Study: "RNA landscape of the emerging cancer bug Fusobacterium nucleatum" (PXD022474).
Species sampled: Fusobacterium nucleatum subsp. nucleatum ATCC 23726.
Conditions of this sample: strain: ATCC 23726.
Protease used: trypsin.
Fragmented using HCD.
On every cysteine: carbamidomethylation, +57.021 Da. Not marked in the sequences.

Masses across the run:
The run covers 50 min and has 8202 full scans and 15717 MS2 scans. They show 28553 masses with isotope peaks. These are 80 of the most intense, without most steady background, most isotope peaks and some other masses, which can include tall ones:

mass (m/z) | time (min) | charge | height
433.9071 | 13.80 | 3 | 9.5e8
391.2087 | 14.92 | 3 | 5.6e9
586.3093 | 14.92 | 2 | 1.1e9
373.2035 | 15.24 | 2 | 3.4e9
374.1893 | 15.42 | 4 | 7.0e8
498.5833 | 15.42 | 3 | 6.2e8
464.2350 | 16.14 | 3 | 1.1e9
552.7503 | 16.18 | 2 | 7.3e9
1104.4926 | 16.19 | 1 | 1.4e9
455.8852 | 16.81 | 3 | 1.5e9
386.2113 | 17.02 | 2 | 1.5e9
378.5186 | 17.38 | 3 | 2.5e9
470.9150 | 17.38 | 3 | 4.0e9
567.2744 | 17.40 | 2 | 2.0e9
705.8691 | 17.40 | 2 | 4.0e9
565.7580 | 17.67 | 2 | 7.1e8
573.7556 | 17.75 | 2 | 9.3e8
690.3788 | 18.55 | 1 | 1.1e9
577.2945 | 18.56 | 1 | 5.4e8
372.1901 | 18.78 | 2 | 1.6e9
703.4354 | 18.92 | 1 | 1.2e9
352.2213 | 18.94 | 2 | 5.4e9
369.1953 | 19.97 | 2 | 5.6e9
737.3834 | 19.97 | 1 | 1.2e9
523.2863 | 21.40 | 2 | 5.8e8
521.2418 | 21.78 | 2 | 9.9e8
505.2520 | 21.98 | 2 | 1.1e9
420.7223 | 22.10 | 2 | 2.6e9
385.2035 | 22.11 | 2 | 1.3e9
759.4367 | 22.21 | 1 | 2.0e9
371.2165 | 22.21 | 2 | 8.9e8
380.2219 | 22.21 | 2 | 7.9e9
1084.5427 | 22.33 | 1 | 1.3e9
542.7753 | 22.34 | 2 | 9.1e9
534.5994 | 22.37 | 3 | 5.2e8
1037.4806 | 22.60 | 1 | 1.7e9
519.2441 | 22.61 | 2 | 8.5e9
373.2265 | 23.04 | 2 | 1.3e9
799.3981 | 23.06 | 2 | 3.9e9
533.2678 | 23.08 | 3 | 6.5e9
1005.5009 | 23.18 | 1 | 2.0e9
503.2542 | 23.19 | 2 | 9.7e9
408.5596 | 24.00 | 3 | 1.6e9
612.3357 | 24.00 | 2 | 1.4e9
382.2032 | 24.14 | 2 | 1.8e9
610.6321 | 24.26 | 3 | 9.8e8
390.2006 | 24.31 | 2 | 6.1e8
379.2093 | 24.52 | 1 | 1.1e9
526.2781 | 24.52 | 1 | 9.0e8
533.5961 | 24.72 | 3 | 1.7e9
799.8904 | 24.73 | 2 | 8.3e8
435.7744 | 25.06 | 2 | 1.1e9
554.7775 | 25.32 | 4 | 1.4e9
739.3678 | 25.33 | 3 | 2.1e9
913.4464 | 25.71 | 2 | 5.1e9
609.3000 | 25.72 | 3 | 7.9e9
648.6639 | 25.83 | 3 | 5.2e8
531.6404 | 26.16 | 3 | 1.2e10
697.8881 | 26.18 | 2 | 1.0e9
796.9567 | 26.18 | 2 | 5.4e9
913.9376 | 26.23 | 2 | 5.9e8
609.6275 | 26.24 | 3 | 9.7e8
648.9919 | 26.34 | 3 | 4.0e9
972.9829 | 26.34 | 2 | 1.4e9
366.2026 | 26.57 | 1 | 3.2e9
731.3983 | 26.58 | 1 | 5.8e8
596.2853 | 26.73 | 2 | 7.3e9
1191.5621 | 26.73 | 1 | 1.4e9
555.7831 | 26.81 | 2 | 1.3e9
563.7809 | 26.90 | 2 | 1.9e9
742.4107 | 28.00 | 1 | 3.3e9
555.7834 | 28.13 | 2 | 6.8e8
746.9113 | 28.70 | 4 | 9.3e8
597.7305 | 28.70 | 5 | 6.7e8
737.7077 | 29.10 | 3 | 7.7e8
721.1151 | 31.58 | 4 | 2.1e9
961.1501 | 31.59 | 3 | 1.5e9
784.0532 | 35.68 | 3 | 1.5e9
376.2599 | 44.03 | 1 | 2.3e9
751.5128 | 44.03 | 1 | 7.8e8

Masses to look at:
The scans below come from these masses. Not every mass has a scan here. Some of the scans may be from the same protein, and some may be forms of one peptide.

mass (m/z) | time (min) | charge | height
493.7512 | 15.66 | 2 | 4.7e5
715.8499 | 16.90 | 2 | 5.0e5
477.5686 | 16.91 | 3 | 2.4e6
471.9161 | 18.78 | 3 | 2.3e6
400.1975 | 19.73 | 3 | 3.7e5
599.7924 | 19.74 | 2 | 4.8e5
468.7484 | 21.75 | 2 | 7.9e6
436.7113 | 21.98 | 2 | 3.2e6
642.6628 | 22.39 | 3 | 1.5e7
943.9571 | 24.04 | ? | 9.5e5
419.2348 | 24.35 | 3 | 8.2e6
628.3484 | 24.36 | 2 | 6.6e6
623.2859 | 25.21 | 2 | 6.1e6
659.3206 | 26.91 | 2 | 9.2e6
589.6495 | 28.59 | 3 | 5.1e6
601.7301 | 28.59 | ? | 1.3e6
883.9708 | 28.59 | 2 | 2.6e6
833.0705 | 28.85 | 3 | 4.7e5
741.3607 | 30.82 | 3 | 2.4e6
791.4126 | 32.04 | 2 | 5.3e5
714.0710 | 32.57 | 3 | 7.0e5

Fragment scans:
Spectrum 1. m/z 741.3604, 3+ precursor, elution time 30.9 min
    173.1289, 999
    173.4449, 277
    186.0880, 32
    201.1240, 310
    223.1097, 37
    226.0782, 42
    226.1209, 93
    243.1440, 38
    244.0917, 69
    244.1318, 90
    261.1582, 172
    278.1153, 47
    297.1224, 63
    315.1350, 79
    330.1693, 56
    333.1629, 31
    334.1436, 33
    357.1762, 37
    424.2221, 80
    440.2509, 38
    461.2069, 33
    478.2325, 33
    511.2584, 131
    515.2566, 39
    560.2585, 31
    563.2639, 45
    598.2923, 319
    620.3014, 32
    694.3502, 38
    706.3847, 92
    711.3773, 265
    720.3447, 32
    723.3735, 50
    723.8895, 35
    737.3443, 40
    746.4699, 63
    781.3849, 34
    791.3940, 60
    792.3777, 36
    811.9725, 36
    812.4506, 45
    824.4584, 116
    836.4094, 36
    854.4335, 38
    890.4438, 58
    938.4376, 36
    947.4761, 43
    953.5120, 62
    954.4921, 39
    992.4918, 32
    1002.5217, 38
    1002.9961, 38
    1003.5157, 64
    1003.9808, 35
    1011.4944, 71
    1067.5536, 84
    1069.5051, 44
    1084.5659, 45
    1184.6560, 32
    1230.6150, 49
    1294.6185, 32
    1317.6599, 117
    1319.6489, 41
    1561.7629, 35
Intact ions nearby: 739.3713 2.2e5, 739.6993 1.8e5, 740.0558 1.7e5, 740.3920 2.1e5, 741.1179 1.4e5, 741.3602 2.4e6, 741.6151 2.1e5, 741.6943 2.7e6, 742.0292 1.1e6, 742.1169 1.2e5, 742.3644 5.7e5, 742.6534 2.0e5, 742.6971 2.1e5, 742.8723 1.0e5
Proposed peptide: TVENAFDKSYNELLSSYNK
Chance of being right: 99%
From: Outer membrane autotransporter barrel domain protein (HMPREF0397_1639, D5REK4)
Ion assignments:
a(2)	173.1289
internal-NA	186.0880
b(2)	201.1240
y(2)-17	244.1318
y(2)	261.1582
internal-YN	278.1153
internal-ENA-18	297.1224
internal-ENA	315.1350
b(3)	330.1693
internal-AFD	334.1436
y(3)	424.2221
internal-FDKS	478.2325
y(4)	511.2584
b(5)	515.2566
y(5)	598.2923
y(6)-17	694.3502
y(6)	711.3773
y(12)^2	723.3735
y(7)	824.4584
y(14)^2	854.4335
y(16)-17^2	938.4376
y(8)	953.5120
b(9)	992.4918
y(17)^2	1011.4944
y(9)	1067.5536
y(10)	1230.6150
y(11)	1317.6599

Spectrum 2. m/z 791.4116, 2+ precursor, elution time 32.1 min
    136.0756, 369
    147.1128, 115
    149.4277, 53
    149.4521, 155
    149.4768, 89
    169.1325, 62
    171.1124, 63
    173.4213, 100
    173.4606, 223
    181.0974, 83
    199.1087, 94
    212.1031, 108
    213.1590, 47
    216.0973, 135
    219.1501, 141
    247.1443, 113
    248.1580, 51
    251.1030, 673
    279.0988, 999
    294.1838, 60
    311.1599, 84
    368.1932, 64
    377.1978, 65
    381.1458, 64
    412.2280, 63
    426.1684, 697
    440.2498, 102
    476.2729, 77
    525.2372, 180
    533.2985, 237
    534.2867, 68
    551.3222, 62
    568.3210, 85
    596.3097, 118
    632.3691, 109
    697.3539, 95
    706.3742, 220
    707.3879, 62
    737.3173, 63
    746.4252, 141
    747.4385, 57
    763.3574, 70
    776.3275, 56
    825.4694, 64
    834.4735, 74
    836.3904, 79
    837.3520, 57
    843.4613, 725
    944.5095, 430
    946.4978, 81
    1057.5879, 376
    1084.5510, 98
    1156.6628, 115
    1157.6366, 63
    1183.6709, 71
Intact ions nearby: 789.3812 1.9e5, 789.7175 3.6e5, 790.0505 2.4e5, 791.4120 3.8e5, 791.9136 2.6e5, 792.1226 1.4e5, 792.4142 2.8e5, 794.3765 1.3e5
Proposed peptide: DYFVITPNVGVETK
Chance of being right: 99%
From: Outer membrane autotransporter barrel domain protein (HMPREF0397_1639, D5REK4)
Ion assignments:
imm Y	136.0756
y(1)	147.1128
internal-TP-28	171.1124
internal-TP-18	181.0974
internal-TP	199.1087
internal-PN	212.1031
internal-VI	213.1590
internal-FV-28	219.1501
internal-FV	247.1443
y(2)	248.1580
a(2)	251.1030
b(2)	279.0988
internal-PNVG	368.1932
b(3)	426.1684
y(4)	476.2729
b(4)	525.2372
y(5)	533.2985
internal-PNVGVE	596.3097
y(6)	632.3691
y(8)	843.4613
y(9)	944.5095
y(10)	1057.5879
y(11)	1156.6628

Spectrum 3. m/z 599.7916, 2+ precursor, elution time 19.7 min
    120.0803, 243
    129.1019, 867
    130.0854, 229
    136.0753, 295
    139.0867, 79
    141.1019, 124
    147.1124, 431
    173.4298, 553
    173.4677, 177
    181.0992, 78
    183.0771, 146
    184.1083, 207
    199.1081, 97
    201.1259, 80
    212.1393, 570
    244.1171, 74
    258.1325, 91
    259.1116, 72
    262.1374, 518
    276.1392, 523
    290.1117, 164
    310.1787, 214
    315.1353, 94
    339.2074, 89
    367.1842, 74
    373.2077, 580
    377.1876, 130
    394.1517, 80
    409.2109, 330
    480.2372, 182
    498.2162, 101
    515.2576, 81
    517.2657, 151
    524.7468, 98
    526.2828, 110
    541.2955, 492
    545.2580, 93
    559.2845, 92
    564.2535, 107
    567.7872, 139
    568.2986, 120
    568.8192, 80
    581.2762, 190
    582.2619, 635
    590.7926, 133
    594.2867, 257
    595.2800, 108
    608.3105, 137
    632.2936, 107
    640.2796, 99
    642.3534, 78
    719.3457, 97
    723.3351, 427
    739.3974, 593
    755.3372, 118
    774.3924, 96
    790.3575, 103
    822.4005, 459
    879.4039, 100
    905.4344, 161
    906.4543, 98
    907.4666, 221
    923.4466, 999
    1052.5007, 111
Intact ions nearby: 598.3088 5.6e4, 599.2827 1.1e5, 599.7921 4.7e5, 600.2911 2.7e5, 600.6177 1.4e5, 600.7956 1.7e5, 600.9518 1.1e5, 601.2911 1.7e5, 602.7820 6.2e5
Proposed peptide: M(ox)KTVENAFDK
Chance of being right: 99%
From: Outer membrane autotransporter barrel domain protein (HMPREF0397_1639, D5REK4)
Ion assignments:
imm F	120.0803
y(1)-18	129.1019
y(1)-17	130.0854
y(1)	147.1124
b(2)-64	212.1393
b(2)-17	259.1116
y(2)	262.1374
b(2)	276.1392
b(3)	377.1876
y(3)	409.2109
y(4)	480.2372
y(9)-18^2	517.2657
y(9)^2	526.2828
precursor-18^2	590.7926
y(5)	594.2867
b(6)	719.3457
y(6)	723.3351
y(7)	822.4005
y(8)-18	905.4344
y(8)	923.4466

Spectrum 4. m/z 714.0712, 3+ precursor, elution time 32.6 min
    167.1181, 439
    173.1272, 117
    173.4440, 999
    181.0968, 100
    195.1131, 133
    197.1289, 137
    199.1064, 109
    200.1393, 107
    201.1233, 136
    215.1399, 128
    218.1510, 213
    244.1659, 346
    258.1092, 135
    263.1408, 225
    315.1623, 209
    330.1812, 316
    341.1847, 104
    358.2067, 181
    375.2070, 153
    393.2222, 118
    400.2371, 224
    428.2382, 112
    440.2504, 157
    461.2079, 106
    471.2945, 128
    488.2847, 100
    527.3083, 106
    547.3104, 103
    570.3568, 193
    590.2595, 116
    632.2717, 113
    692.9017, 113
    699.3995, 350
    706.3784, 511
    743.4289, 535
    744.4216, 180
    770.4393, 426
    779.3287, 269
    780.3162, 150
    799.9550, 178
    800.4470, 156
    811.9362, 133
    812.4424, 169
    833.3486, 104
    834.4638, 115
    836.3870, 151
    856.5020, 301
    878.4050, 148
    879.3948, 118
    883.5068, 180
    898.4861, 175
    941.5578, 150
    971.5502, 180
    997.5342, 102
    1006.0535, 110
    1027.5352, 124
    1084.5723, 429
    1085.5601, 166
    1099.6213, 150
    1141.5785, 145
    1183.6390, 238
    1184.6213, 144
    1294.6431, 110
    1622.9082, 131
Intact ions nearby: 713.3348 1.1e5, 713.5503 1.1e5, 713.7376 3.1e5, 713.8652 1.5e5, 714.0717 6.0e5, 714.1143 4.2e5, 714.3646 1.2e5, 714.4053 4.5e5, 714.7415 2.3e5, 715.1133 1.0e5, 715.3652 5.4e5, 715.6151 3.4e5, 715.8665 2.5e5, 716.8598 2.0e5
Proposed peptide: GAEGILTLGDLKEVPVTVEAK via the M+1 peak
Chance of being right: 99%
From: C-type lysozyme inhibitor domain-containing protein (HMPREF0397_2051, D5RFR6)
Ion assignments:
y(2)-18	200.1393
y(2)-17	201.1233
y(2)	218.1510
b(3)	258.1092
y(5)	547.3104
y(7)	743.4289
y(15)^2	799.9550
b(9)	812.4424
y(16)^2	856.5020
y(18)^2	941.5578
y(9)	971.5502
y(19)^2	1006.0535
y(10)	1099.6213

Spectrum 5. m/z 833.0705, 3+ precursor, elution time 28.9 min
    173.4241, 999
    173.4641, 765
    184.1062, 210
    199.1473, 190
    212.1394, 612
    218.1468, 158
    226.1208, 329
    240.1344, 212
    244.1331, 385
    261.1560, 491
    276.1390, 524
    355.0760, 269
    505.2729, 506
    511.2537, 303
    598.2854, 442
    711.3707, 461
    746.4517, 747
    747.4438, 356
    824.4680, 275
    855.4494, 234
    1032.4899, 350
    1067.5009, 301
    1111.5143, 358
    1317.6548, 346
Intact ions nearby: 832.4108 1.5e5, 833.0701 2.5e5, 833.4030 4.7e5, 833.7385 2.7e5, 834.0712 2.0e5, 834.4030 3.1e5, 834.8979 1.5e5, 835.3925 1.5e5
Against scan 1, the neutral mass is about 275.13 Da heavier. Recurring here: scan 1's y(2), y(4), y(5) and y(6).
Proposed peptide: M(ox)KTVENAFDKSYNELLSSYNK
Chance of being right: 75%
Runners-up: MKTVENSFDKSYNELLSSYNK, probability 10%
From: Outer membrane autotransporter barrel domain protein (HMPREF0397_1639, D5REK4), if the peptide is right
Ion assignments (top candidate):
b(2)-64	212.1394
y(2)-17	244.1331
y(2)	261.1560
b(2)	276.1390
y(4)	511.2537
y(5)	598.2854
y(6)	711.3707

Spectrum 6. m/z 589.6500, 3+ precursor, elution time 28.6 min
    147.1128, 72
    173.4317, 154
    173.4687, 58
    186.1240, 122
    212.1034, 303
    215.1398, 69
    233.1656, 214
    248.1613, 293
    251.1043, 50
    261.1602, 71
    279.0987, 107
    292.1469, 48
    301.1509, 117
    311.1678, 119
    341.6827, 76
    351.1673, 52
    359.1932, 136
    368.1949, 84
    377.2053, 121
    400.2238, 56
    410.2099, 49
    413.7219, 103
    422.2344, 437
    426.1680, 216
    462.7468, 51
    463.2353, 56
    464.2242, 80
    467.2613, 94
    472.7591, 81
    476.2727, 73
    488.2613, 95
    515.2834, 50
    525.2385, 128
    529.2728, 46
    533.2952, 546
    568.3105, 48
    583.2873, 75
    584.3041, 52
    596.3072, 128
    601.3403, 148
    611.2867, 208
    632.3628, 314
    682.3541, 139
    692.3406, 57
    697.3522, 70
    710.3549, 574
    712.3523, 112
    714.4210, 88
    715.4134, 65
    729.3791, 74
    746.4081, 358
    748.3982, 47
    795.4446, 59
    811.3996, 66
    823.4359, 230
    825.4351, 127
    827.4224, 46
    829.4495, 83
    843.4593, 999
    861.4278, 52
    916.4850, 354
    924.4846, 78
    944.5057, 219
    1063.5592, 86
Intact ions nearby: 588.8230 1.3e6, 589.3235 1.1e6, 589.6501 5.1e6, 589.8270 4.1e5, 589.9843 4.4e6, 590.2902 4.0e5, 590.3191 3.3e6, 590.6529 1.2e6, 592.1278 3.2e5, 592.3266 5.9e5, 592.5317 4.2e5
Compared with scan 2, the neutral mass is about 185.12 Da heavier. The peaks in common include scan 2's y(1), y(2), y(4), y(5), y(6), y(8) and y(9). Moved by the same mass: scan 2's b(3) to 611.2867 (b(5) here), b(4) to 710.3549 (b(6) here).
Proposed peptide: GKDYFVITPNVGVETK
Chance of being right: 99%
From: Outer membrane autotransporter barrel domain protein (HMPREF0397_1639, D5REK4)
Ion assignments:
y(1)	147.1128
b(2)	186.1240
internal-PN	212.1034
internal-IT	215.1398
y(2)	248.1613
internal-DY-28	251.1043
internal-DY	279.0987
b(3)	301.1509
y(3)-18	359.1932
internal-PNVG	368.1949
y(3)	377.2053
internal-YFV	410.2099
y(8)-17^2	413.7219
y(8)^2	422.2344
internal-DYF	426.1680
b(8)^2	462.7468
internal-PNVGV	467.2613
y(9)^2	472.7591
y(4)	476.2727
y(5)-18	515.2834
internal-DYFV	525.2385
y(5)	533.2952
a(5)	583.2873
internal-PNVGVE	596.3072
b(5)	611.2867
y(6)	632.3628
a(6)	682.3541
b(6)-18	692.3406
b(6)	710.3549
y(7)-17	729.3791
y(7)	746.4081
a(7)	795.4446
b(7)	823.4359
y(8)	843.4593
b(8)	924.4846
y(9)	944.5057

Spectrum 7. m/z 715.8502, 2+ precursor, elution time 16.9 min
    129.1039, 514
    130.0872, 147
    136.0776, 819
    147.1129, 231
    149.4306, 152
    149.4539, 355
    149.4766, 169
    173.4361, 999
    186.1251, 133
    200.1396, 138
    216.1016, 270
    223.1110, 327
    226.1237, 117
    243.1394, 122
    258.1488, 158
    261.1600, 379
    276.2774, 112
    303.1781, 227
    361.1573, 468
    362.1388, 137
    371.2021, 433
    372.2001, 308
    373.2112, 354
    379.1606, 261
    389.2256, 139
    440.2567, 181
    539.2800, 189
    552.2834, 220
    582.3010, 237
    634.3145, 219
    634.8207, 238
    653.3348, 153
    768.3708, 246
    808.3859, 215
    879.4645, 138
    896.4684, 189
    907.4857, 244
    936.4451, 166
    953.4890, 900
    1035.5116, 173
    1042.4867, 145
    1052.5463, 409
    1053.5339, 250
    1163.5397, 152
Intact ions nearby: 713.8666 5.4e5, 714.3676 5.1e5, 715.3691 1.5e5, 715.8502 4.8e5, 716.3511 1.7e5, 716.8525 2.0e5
Proposed peptide: YSQVGKDTYQNK
Chance of being right: 99%
From: Outer membrane autotransporter barrel domain protein (HMPREF0397_1639, D5REK4)
Ion assignments:
y(1)-18	129.1039
y(1)-17	130.0872
imm Y	136.0776
y(1)	147.1129
a(2)	223.1110
y(2)	261.1600
b(3)-18	361.1573
b(3)-17	362.1388
b(3)	379.1606
y(4)	552.2834
y(10)-17^2	582.3010
y(11)^2	634.3145
y(11)^2 13C	634.8207
y(5)	653.3348
y(6)	768.3708
y(7)	896.4684
y(8)-17	936.4451
y(8)	953.4890
y(9)-17	1035.5116
b(9)	1042.4867
y(9)	1052.5463

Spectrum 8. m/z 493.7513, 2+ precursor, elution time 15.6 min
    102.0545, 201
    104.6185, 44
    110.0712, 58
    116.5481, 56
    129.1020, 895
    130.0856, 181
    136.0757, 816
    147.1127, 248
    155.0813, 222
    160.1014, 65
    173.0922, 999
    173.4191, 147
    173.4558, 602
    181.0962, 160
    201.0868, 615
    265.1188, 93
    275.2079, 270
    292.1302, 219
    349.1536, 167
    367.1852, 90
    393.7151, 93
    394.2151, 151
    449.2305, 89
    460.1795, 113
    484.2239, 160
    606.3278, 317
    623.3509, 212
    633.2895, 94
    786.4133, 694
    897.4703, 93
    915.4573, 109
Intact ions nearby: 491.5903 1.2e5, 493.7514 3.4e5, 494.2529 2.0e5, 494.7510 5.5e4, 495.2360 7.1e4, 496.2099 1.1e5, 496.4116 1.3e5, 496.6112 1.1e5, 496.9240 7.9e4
Proposed peptide: AEYQGYKK
Chance of being right: 99%
From: Outer membrane autotransporter barrel domain protein (HMPREF0397_1639, D5REK4)
Ion assignments:
imm E	102.0545
y(1)-18	129.1020
y(1)-17	130.0856
imm Y	136.0757
y(1)	147.1127
a(2)	173.0922
b(2)	201.0868
y(2)	275.2079
internal-YQ	292.1302
y(6)^2	393.7151
y(7)-18^2	449.2305
y(5)-17	606.3278
y(5)	623.3509
y(6)	786.4133
y(7)	915.4573

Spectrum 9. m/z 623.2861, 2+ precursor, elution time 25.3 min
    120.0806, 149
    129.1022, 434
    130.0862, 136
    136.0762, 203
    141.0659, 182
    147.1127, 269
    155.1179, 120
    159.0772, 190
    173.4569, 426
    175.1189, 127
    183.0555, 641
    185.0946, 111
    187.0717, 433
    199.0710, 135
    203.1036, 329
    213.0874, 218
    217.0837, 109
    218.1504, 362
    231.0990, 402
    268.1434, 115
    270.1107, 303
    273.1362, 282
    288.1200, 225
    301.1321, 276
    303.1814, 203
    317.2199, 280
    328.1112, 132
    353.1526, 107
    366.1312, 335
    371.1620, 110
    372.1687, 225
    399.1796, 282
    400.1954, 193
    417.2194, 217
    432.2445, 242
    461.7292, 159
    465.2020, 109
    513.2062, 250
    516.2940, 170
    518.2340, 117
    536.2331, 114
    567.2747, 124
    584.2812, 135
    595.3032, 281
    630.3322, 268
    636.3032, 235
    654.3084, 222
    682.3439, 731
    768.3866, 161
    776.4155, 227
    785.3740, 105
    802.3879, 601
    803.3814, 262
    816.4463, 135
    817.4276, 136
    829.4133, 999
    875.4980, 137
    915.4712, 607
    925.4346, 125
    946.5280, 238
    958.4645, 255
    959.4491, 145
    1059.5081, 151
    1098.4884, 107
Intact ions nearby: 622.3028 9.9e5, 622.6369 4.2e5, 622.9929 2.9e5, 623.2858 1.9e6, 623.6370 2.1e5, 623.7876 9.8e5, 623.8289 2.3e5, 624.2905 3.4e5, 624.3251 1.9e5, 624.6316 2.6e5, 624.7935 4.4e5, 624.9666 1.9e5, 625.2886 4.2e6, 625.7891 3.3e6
Proposed peptide: ADTEFSYDVAK
Chance of being right: 99%
From: Outer membrane autotransporter barrel domain protein (HMPREF0397_1639, D5REK4)
Ion assignments:
imm F	120.0806
y(1)-18	129.1022
y(1)-17	130.0862
imm Y	136.0762
y(1)	147.1127
a(2)	159.0772
b(2)	187.0717
y(2)	218.1504
b(3)-18	270.1107
b(3)	288.1200
y(3)	317.2199
internal-SYD	366.1312
y(4)	432.2445
internal-TEFS	465.2020
y(5)	595.3032
y(6)	682.3439
y(7)	829.4133
y(8)	958.4645
y(9)	1059.5081

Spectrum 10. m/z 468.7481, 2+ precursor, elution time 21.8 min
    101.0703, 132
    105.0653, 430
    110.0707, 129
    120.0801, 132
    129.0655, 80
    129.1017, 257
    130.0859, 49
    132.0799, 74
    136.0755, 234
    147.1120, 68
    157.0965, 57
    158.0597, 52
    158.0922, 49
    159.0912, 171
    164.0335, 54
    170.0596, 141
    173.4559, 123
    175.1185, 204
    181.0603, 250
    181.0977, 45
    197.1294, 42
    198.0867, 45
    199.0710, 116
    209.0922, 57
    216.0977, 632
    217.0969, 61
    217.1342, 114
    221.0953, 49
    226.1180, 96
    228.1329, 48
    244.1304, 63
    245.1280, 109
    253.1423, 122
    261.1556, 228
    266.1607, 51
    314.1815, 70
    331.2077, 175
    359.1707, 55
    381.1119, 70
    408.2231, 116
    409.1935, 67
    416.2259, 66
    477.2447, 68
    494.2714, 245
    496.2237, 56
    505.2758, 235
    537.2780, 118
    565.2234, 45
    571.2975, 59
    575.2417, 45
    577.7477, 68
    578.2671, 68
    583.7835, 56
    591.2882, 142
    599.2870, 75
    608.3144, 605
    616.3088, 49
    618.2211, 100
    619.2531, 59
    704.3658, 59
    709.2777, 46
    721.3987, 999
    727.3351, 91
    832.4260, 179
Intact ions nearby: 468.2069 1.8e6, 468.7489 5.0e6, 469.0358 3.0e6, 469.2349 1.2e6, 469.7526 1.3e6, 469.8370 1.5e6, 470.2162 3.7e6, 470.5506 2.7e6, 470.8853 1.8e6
Proposed peptide: SQLNYGVR
Chance of being right: 99%
From: Outer membrane autotransporter barrel domain protein (HMPREF0397_1639, D5REK4)
Ion assignments:
imm Q	101.0703
internal-GV-28	129.1017
imm Y	136.0755
internal-GV	157.0965
y(1)-17	158.0922
y(1)	175.1185
b(2)-18	198.0867
b(2)-17	199.0710
b(2)	216.0977
internal-LN	228.1329
y(3)-17	314.1815
y(3)	331.2077
y(4)-17	477.2447
y(4)	494.2714
y(5)-17	591.2882
y(5)	608.3144
y(6)-17	704.3658
y(6)	721.3987
y(7)-17	832.4260

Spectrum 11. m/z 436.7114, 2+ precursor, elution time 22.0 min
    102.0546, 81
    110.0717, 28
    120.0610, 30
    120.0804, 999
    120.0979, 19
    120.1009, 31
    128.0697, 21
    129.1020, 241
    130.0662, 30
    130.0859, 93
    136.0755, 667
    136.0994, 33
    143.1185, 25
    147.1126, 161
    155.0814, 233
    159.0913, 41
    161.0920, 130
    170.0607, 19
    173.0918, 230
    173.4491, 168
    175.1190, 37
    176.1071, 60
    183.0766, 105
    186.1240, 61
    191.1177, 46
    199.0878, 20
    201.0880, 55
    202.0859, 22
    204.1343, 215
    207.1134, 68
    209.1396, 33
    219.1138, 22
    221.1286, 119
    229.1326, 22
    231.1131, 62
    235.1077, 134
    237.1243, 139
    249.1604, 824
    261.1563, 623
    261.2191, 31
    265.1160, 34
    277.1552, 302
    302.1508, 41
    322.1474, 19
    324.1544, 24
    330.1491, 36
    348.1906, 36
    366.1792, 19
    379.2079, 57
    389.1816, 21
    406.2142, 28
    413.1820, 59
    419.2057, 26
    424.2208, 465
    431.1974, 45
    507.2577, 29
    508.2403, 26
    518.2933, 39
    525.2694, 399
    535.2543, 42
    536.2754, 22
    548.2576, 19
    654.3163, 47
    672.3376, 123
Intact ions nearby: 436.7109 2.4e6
Proposed peptide: EAFTYGGK
Chance of being right: 99%
From: Outer membrane autotransporter barrel domain protein (HMPREF0397_1639, D5REK4)
Ion assignments:
a(1)	102.0546
imm F	120.0804
y(1)-18	129.1020
y(1)-17	130.0859
imm Y	136.0755
y(1)	147.1126
a(2)	173.0918
b(2)-18	183.0766
y(2)-18	186.1240
internal-AF-28	191.1177
b(2)	201.0880
y(2)	204.1343
internal-AF	219.1138
y(3)	261.1563
b(3)-18	330.1491
y(4)	424.2208
b(4)-18	431.1974
y(5)-18	507.2577
y(5)-17	508.2403
y(5)	525.2694
y(6)	672.3376

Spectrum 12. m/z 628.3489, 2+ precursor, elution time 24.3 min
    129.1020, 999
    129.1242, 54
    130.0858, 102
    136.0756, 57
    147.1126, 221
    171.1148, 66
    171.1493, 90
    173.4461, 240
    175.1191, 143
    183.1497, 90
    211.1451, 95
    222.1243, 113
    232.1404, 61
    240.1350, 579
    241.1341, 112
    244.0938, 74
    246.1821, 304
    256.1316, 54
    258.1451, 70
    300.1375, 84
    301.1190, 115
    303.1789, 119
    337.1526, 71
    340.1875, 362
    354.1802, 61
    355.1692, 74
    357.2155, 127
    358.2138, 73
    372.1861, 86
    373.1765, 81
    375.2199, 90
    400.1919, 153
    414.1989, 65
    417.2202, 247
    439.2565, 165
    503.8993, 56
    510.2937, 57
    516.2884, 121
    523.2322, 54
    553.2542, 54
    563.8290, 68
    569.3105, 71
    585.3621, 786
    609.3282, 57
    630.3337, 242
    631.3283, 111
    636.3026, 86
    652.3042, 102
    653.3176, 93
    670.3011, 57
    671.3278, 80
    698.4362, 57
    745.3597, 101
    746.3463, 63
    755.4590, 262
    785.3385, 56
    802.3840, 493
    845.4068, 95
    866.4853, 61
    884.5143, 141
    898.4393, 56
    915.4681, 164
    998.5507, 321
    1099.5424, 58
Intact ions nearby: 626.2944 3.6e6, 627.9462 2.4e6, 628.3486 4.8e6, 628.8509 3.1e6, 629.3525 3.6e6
Proposed peptide: EKNEGLPLEVK
Chance of being right: 99%
From: Outer membrane autotransporter barrel domain protein (HMPREF0397_1639, D5REK4)
Ion assignments:
y(1)-18	129.1020
y(1)-17	130.0858
y(1)	147.1126
b(2)-18	240.1350
y(2)	246.1821
b(2)	258.1451
internal-PLE	340.1875
b(3)-18	354.1802
y(3)-18	357.2155
b(3)	372.1861
y(3)	375.2199
internal-NEGL	414.1989
internal-PLEV	439.2565
y(10)^2	563.8290
y(5)	585.3621
b(6)-18	653.3176
b(6)	671.3278
y(6)	698.4362
y(7)	755.4590
y(8)-18	866.4853
y(8)	884.5143
y(9)	998.5507

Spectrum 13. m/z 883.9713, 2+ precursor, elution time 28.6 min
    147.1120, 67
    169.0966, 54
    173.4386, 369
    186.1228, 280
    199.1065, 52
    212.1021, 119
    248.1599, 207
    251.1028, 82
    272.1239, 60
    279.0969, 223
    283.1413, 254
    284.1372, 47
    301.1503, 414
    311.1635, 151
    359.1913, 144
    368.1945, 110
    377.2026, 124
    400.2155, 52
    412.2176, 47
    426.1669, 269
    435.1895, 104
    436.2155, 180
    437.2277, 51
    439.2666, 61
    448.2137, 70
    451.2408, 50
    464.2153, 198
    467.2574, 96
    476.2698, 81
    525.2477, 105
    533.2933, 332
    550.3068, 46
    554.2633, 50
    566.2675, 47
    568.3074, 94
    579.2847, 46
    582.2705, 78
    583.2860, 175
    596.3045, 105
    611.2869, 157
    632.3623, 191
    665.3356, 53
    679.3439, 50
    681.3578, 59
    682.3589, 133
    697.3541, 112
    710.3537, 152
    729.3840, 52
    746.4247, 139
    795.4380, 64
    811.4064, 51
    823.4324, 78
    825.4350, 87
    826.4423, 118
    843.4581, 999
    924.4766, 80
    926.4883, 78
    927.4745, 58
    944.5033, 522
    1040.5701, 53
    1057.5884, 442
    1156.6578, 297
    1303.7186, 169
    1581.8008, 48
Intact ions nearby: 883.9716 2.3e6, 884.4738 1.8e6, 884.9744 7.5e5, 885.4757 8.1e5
Same neutral mass as scan 6, in a different charge state and at about the same time. The peaks in common include that scan's y(1), y(2), y(3), y(4), y(5), y(6), y(8) and y(9).
Proposed peptide: GKDYFVITPNVGVETK
Chance of being right: 99%
From: Outer membrane autotransporter barrel domain protein (HMPREF0397_1639, D5REK4)
Ion assignments:
y(1)	147.1120
b(2)-17	169.0966
b(2)	186.1228
internal-TP	199.1065
internal-PN	212.1021
y(2)	248.1599
internal-DY-28	251.1028
internal-DY	279.0969
b(3)-18	283.1413
b(3)	301.1503
y(3)-18	359.1913
internal-PNVG	368.1945
y(3)	377.2026
internal-TPNV	412.2176
internal-DYF	426.1669
a(4)	436.2155
b(4)	464.2153
internal-PNVGV	467.2574
y(4)	476.2698
y(5)	533.2933
internal-KDYF	554.2633
a(5)	583.2860
internal-PNVGVE	596.3045
b(5)	611.2869
y(6)	632.3623
a(6)	682.3589
b(6)	710.3537
y(7)-17	729.3840
a(7)	795.4380
b(7)	823.4324
y(8)-18	825.4350
y(8)-17	826.4423
y(8)	843.4581
b(8)	924.4766
y(9)-18	926.4883
y(9)-17	927.4745
y(9)	944.5033
y(10)-17	1040.5701
y(10)	1057.5884
y(11)	1156.6578
y(12)	1303.7186
y(14)	1581.8008

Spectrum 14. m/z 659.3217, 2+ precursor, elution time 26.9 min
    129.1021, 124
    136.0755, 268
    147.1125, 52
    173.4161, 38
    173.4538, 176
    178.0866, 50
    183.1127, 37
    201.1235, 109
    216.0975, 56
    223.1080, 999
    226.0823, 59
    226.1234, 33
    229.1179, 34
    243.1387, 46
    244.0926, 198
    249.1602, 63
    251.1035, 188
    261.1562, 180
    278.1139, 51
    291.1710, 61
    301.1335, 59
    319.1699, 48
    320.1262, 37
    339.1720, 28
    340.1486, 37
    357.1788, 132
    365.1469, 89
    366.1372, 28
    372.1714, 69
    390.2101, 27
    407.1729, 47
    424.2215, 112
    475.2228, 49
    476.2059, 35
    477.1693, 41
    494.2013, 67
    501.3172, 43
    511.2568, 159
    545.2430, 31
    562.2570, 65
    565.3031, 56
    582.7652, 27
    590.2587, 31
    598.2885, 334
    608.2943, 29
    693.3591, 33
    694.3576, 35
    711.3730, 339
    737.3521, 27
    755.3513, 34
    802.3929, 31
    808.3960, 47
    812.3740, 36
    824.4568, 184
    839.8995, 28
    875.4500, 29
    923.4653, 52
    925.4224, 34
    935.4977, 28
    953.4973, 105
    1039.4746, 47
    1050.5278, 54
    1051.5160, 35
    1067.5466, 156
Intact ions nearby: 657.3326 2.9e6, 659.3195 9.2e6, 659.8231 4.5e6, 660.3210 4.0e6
Compared with scan 1, this peptide measures about 904.43 Da lighter. Recurring here: that scan's y(2), y(3), y(4), y(5), y(6), y(7), y(8) and y(9).
Proposed peptide: SYNELLSSYNK
Chance of being right: 99%
From: Outer membrane autotransporter barrel domain protein (HMPREF0397_1639, D5REK4)
Ion assignments:
y(1)-18	129.1021
imm Y	136.0755
y(1)	147.1125
internal-LS-18	183.1127
internal-LS	201.1235
internal-NE-28	216.0975
a(2)	223.1080
internal-NE-18	226.0823
internal-NE	244.0926
b(2)	251.1035
y(2)	261.1562
internal-YN	278.1139
internal-NEL	357.1788
b(3)	365.1469
y(3)	424.2215
b(4)-17	477.1693
y(4)	511.2568
b(5)-17	590.2587
y(5)	598.2885
y(6)-18	693.3591
y(6)	711.3730
y(7)	824.4568
y(8)-18	935.4977
y(8)	953.4973
b(9)-18	1039.4746
y(9)-17	1050.5278
y(9)	1067.5466

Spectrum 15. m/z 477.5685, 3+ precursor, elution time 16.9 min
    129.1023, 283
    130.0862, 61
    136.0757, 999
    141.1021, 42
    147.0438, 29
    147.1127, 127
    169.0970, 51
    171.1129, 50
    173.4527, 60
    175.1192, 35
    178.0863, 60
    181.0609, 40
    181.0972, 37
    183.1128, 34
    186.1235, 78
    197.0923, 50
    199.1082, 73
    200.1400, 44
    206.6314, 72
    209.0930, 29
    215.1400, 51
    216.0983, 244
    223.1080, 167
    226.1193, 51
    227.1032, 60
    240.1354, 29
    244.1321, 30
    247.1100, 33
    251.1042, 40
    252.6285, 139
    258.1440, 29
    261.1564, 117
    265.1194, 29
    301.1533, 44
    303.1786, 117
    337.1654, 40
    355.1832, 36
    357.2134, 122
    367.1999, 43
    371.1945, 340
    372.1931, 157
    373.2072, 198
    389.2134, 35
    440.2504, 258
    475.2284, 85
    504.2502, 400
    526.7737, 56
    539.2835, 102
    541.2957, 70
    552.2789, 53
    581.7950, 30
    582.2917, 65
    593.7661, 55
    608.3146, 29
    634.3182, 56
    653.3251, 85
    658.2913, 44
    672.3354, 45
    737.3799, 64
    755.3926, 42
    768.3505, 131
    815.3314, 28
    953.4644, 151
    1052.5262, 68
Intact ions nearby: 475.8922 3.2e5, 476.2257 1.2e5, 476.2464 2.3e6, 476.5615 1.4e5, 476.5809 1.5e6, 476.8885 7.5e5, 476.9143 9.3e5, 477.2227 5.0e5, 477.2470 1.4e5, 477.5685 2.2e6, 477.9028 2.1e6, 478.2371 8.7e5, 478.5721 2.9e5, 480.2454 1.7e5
The same neutral mass as scan 7, in a different charge state and at about the same time. The peaks in common include scan 7's y(1), y(2), y(4), y(5), y(9) and y(11)^2.
Proposed peptide: YSQVGKDTYQNK
Chance of being right: 99%
From: Outer membrane autotransporter barrel domain protein (HMPREF0397_1639, D5REK4)
Ion assignments:
y(1)-18	129.1023
y(1)-17	130.0862
imm Y	136.0757
y(1)	147.1127
a(2)	223.1080
y(2)-17	244.1321
b(2)	251.1042
y(2)	261.1564
internal-GKD	301.1533
y(3)-17	372.1931
y(3)	389.2134
y(9)^2	526.7737
y(4)	552.2789
y(10)-18^2	581.7950
y(10)-17^2	582.2917
y(11)^2	634.3182
y(5)	653.3251
y(6)	768.3505
y(8)	953.4644
y(9)	1052.5262

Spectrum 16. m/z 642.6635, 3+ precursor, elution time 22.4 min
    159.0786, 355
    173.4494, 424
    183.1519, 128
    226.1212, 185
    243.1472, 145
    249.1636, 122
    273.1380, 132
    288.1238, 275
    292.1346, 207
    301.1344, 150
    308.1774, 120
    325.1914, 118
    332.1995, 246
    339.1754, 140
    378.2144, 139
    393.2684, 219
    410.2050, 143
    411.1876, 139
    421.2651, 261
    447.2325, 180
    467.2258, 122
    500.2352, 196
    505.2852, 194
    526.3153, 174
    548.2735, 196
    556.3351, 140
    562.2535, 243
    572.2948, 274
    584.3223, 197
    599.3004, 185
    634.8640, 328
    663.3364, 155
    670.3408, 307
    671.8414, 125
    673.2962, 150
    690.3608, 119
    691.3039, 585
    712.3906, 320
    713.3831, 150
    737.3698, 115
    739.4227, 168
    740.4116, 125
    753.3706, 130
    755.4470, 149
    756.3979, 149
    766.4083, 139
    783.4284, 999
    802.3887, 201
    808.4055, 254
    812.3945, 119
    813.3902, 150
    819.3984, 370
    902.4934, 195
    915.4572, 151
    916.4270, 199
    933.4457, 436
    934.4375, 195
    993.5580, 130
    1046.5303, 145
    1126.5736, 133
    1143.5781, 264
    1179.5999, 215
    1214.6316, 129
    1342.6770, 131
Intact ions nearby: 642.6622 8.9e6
Proposed peptide: LGLHYQAPLNKEDDNAK
Chance of being right: 99%
From: Outer membrane autotransporter barrel domain protein (HMPREF0397_1639, D5REK4)
Ion assignments:
internal-GLH	308.1774
internal-PLN	325.1914
y(3)	332.1995
a(4)	393.2684
y(7)^2	410.2050
b(4)	421.2651
y(4)	447.2325
y(8)^2	467.2258
internal-HYQA	500.2352
y(14)^3	548.2735
a(5)	556.3351
y(5)	562.2535
y(10)^2	572.2948
b(5)	584.3223
y(11)-17^2	599.3004
y(12)-17^2	663.3364
y(12)^2	671.8414
y(6)-18	673.2962
y(6)	691.3039
b(6)	712.3906
y(13)^2	753.3706
b(7)-17	766.4083
b(7)	783.4284
y(14)-17^2	813.3902
y(7)	819.3984
y(8)-17	916.4270
y(8)	933.4457
b(9)	993.5580
y(9)	1046.5303
y(10)-17	1126.5736
y(10)	1143.5781
y(11)	1214.6316
y(12)	1342.6770

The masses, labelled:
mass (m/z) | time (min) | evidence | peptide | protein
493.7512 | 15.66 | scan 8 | AEYQGYKK | Outer membrane autotransporter barrel domain protein (D5REK4)
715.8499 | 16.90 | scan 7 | YSQVGKDTYQNK | Outer membrane autotransporter barrel domain protein (D5REK4)
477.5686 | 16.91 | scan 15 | YSQVGKDTYQNK | Outer membrane autotransporter barrel domain protein (D5REK4)
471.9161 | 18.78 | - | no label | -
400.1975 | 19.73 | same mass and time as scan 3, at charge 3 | M(ox)KTVENAFDK | Outer membrane autotransporter barrel domain protein (D5REK4)
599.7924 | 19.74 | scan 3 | M(ox)KTVENAFDK | Outer membrane autotransporter barrel domain protein (D5REK4)
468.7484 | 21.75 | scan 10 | SQLNYGVR | Outer membrane autotransporter barrel domain protein (D5REK4)
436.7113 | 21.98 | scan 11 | EAFTYGGK | Outer membrane autotransporter barrel domain protein (D5REK4)
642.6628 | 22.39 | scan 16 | LGLHYQAPLNKEDDNAK | Outer membrane autotransporter barrel domain protein (D5REK4)
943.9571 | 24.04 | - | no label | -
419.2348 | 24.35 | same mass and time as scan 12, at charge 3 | EKNEGLPLEVK | Outer membrane autotransporter barrel domain protein (D5REK4)
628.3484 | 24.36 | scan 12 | EKNEGLPLEVK | Outer membrane autotransporter barrel domain protein (D5REK4)
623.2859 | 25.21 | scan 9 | ADTEFSYDVAK | Outer membrane autotransporter barrel domain protein (D5REK4)
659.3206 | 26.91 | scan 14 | SYNELLSSYNK | Outer membrane autotransporter barrel domain protein (D5REK4)
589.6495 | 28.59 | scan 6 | GKDYFVITPNVGVETK | Outer membrane autotransporter barrel domain protein (D5REK4)
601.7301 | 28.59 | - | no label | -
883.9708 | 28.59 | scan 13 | GKDYFVITPNVGVETK | Outer membrane autotransporter barrel domain protein (D5REK4)
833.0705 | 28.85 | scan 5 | M(ox)KTVENAFDKSYNELLSSYNK (uncertain) | Outer membrane autotransporter barrel domain protein (D5REK4), if the peptide is right
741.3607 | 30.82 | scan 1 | TVENAFDKSYNELLSSYNK | Outer membrane autotransporter barrel domain protein (D5REK4)
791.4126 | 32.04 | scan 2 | DYFVITPNVGVETK | Outer membrane autotransporter barrel domain protein (D5REK4)
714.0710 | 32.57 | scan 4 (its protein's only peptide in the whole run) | GAEGILTLGDLKEVPVTVEAK via the M+1 peak | C-type lysozyme inhibitor domain-containing protein (D5RFR6) (rests on one peptide)

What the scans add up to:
- Scans 1, 2, 3, 6, 7, 8, 9, 10, 11, 12, 13, 14, 15 and 16: 12 peptides of Outer membrane autotransporter barrel domain protein (HMPREF0397_1639, D5REK4). These scans cover residues 3152-3172, 3212-3219, 3250-3266, 3285-3296, 3340-3366, 3381-3391 and 3441-3456 of its 3461 residues. Scan 5 may belong here too.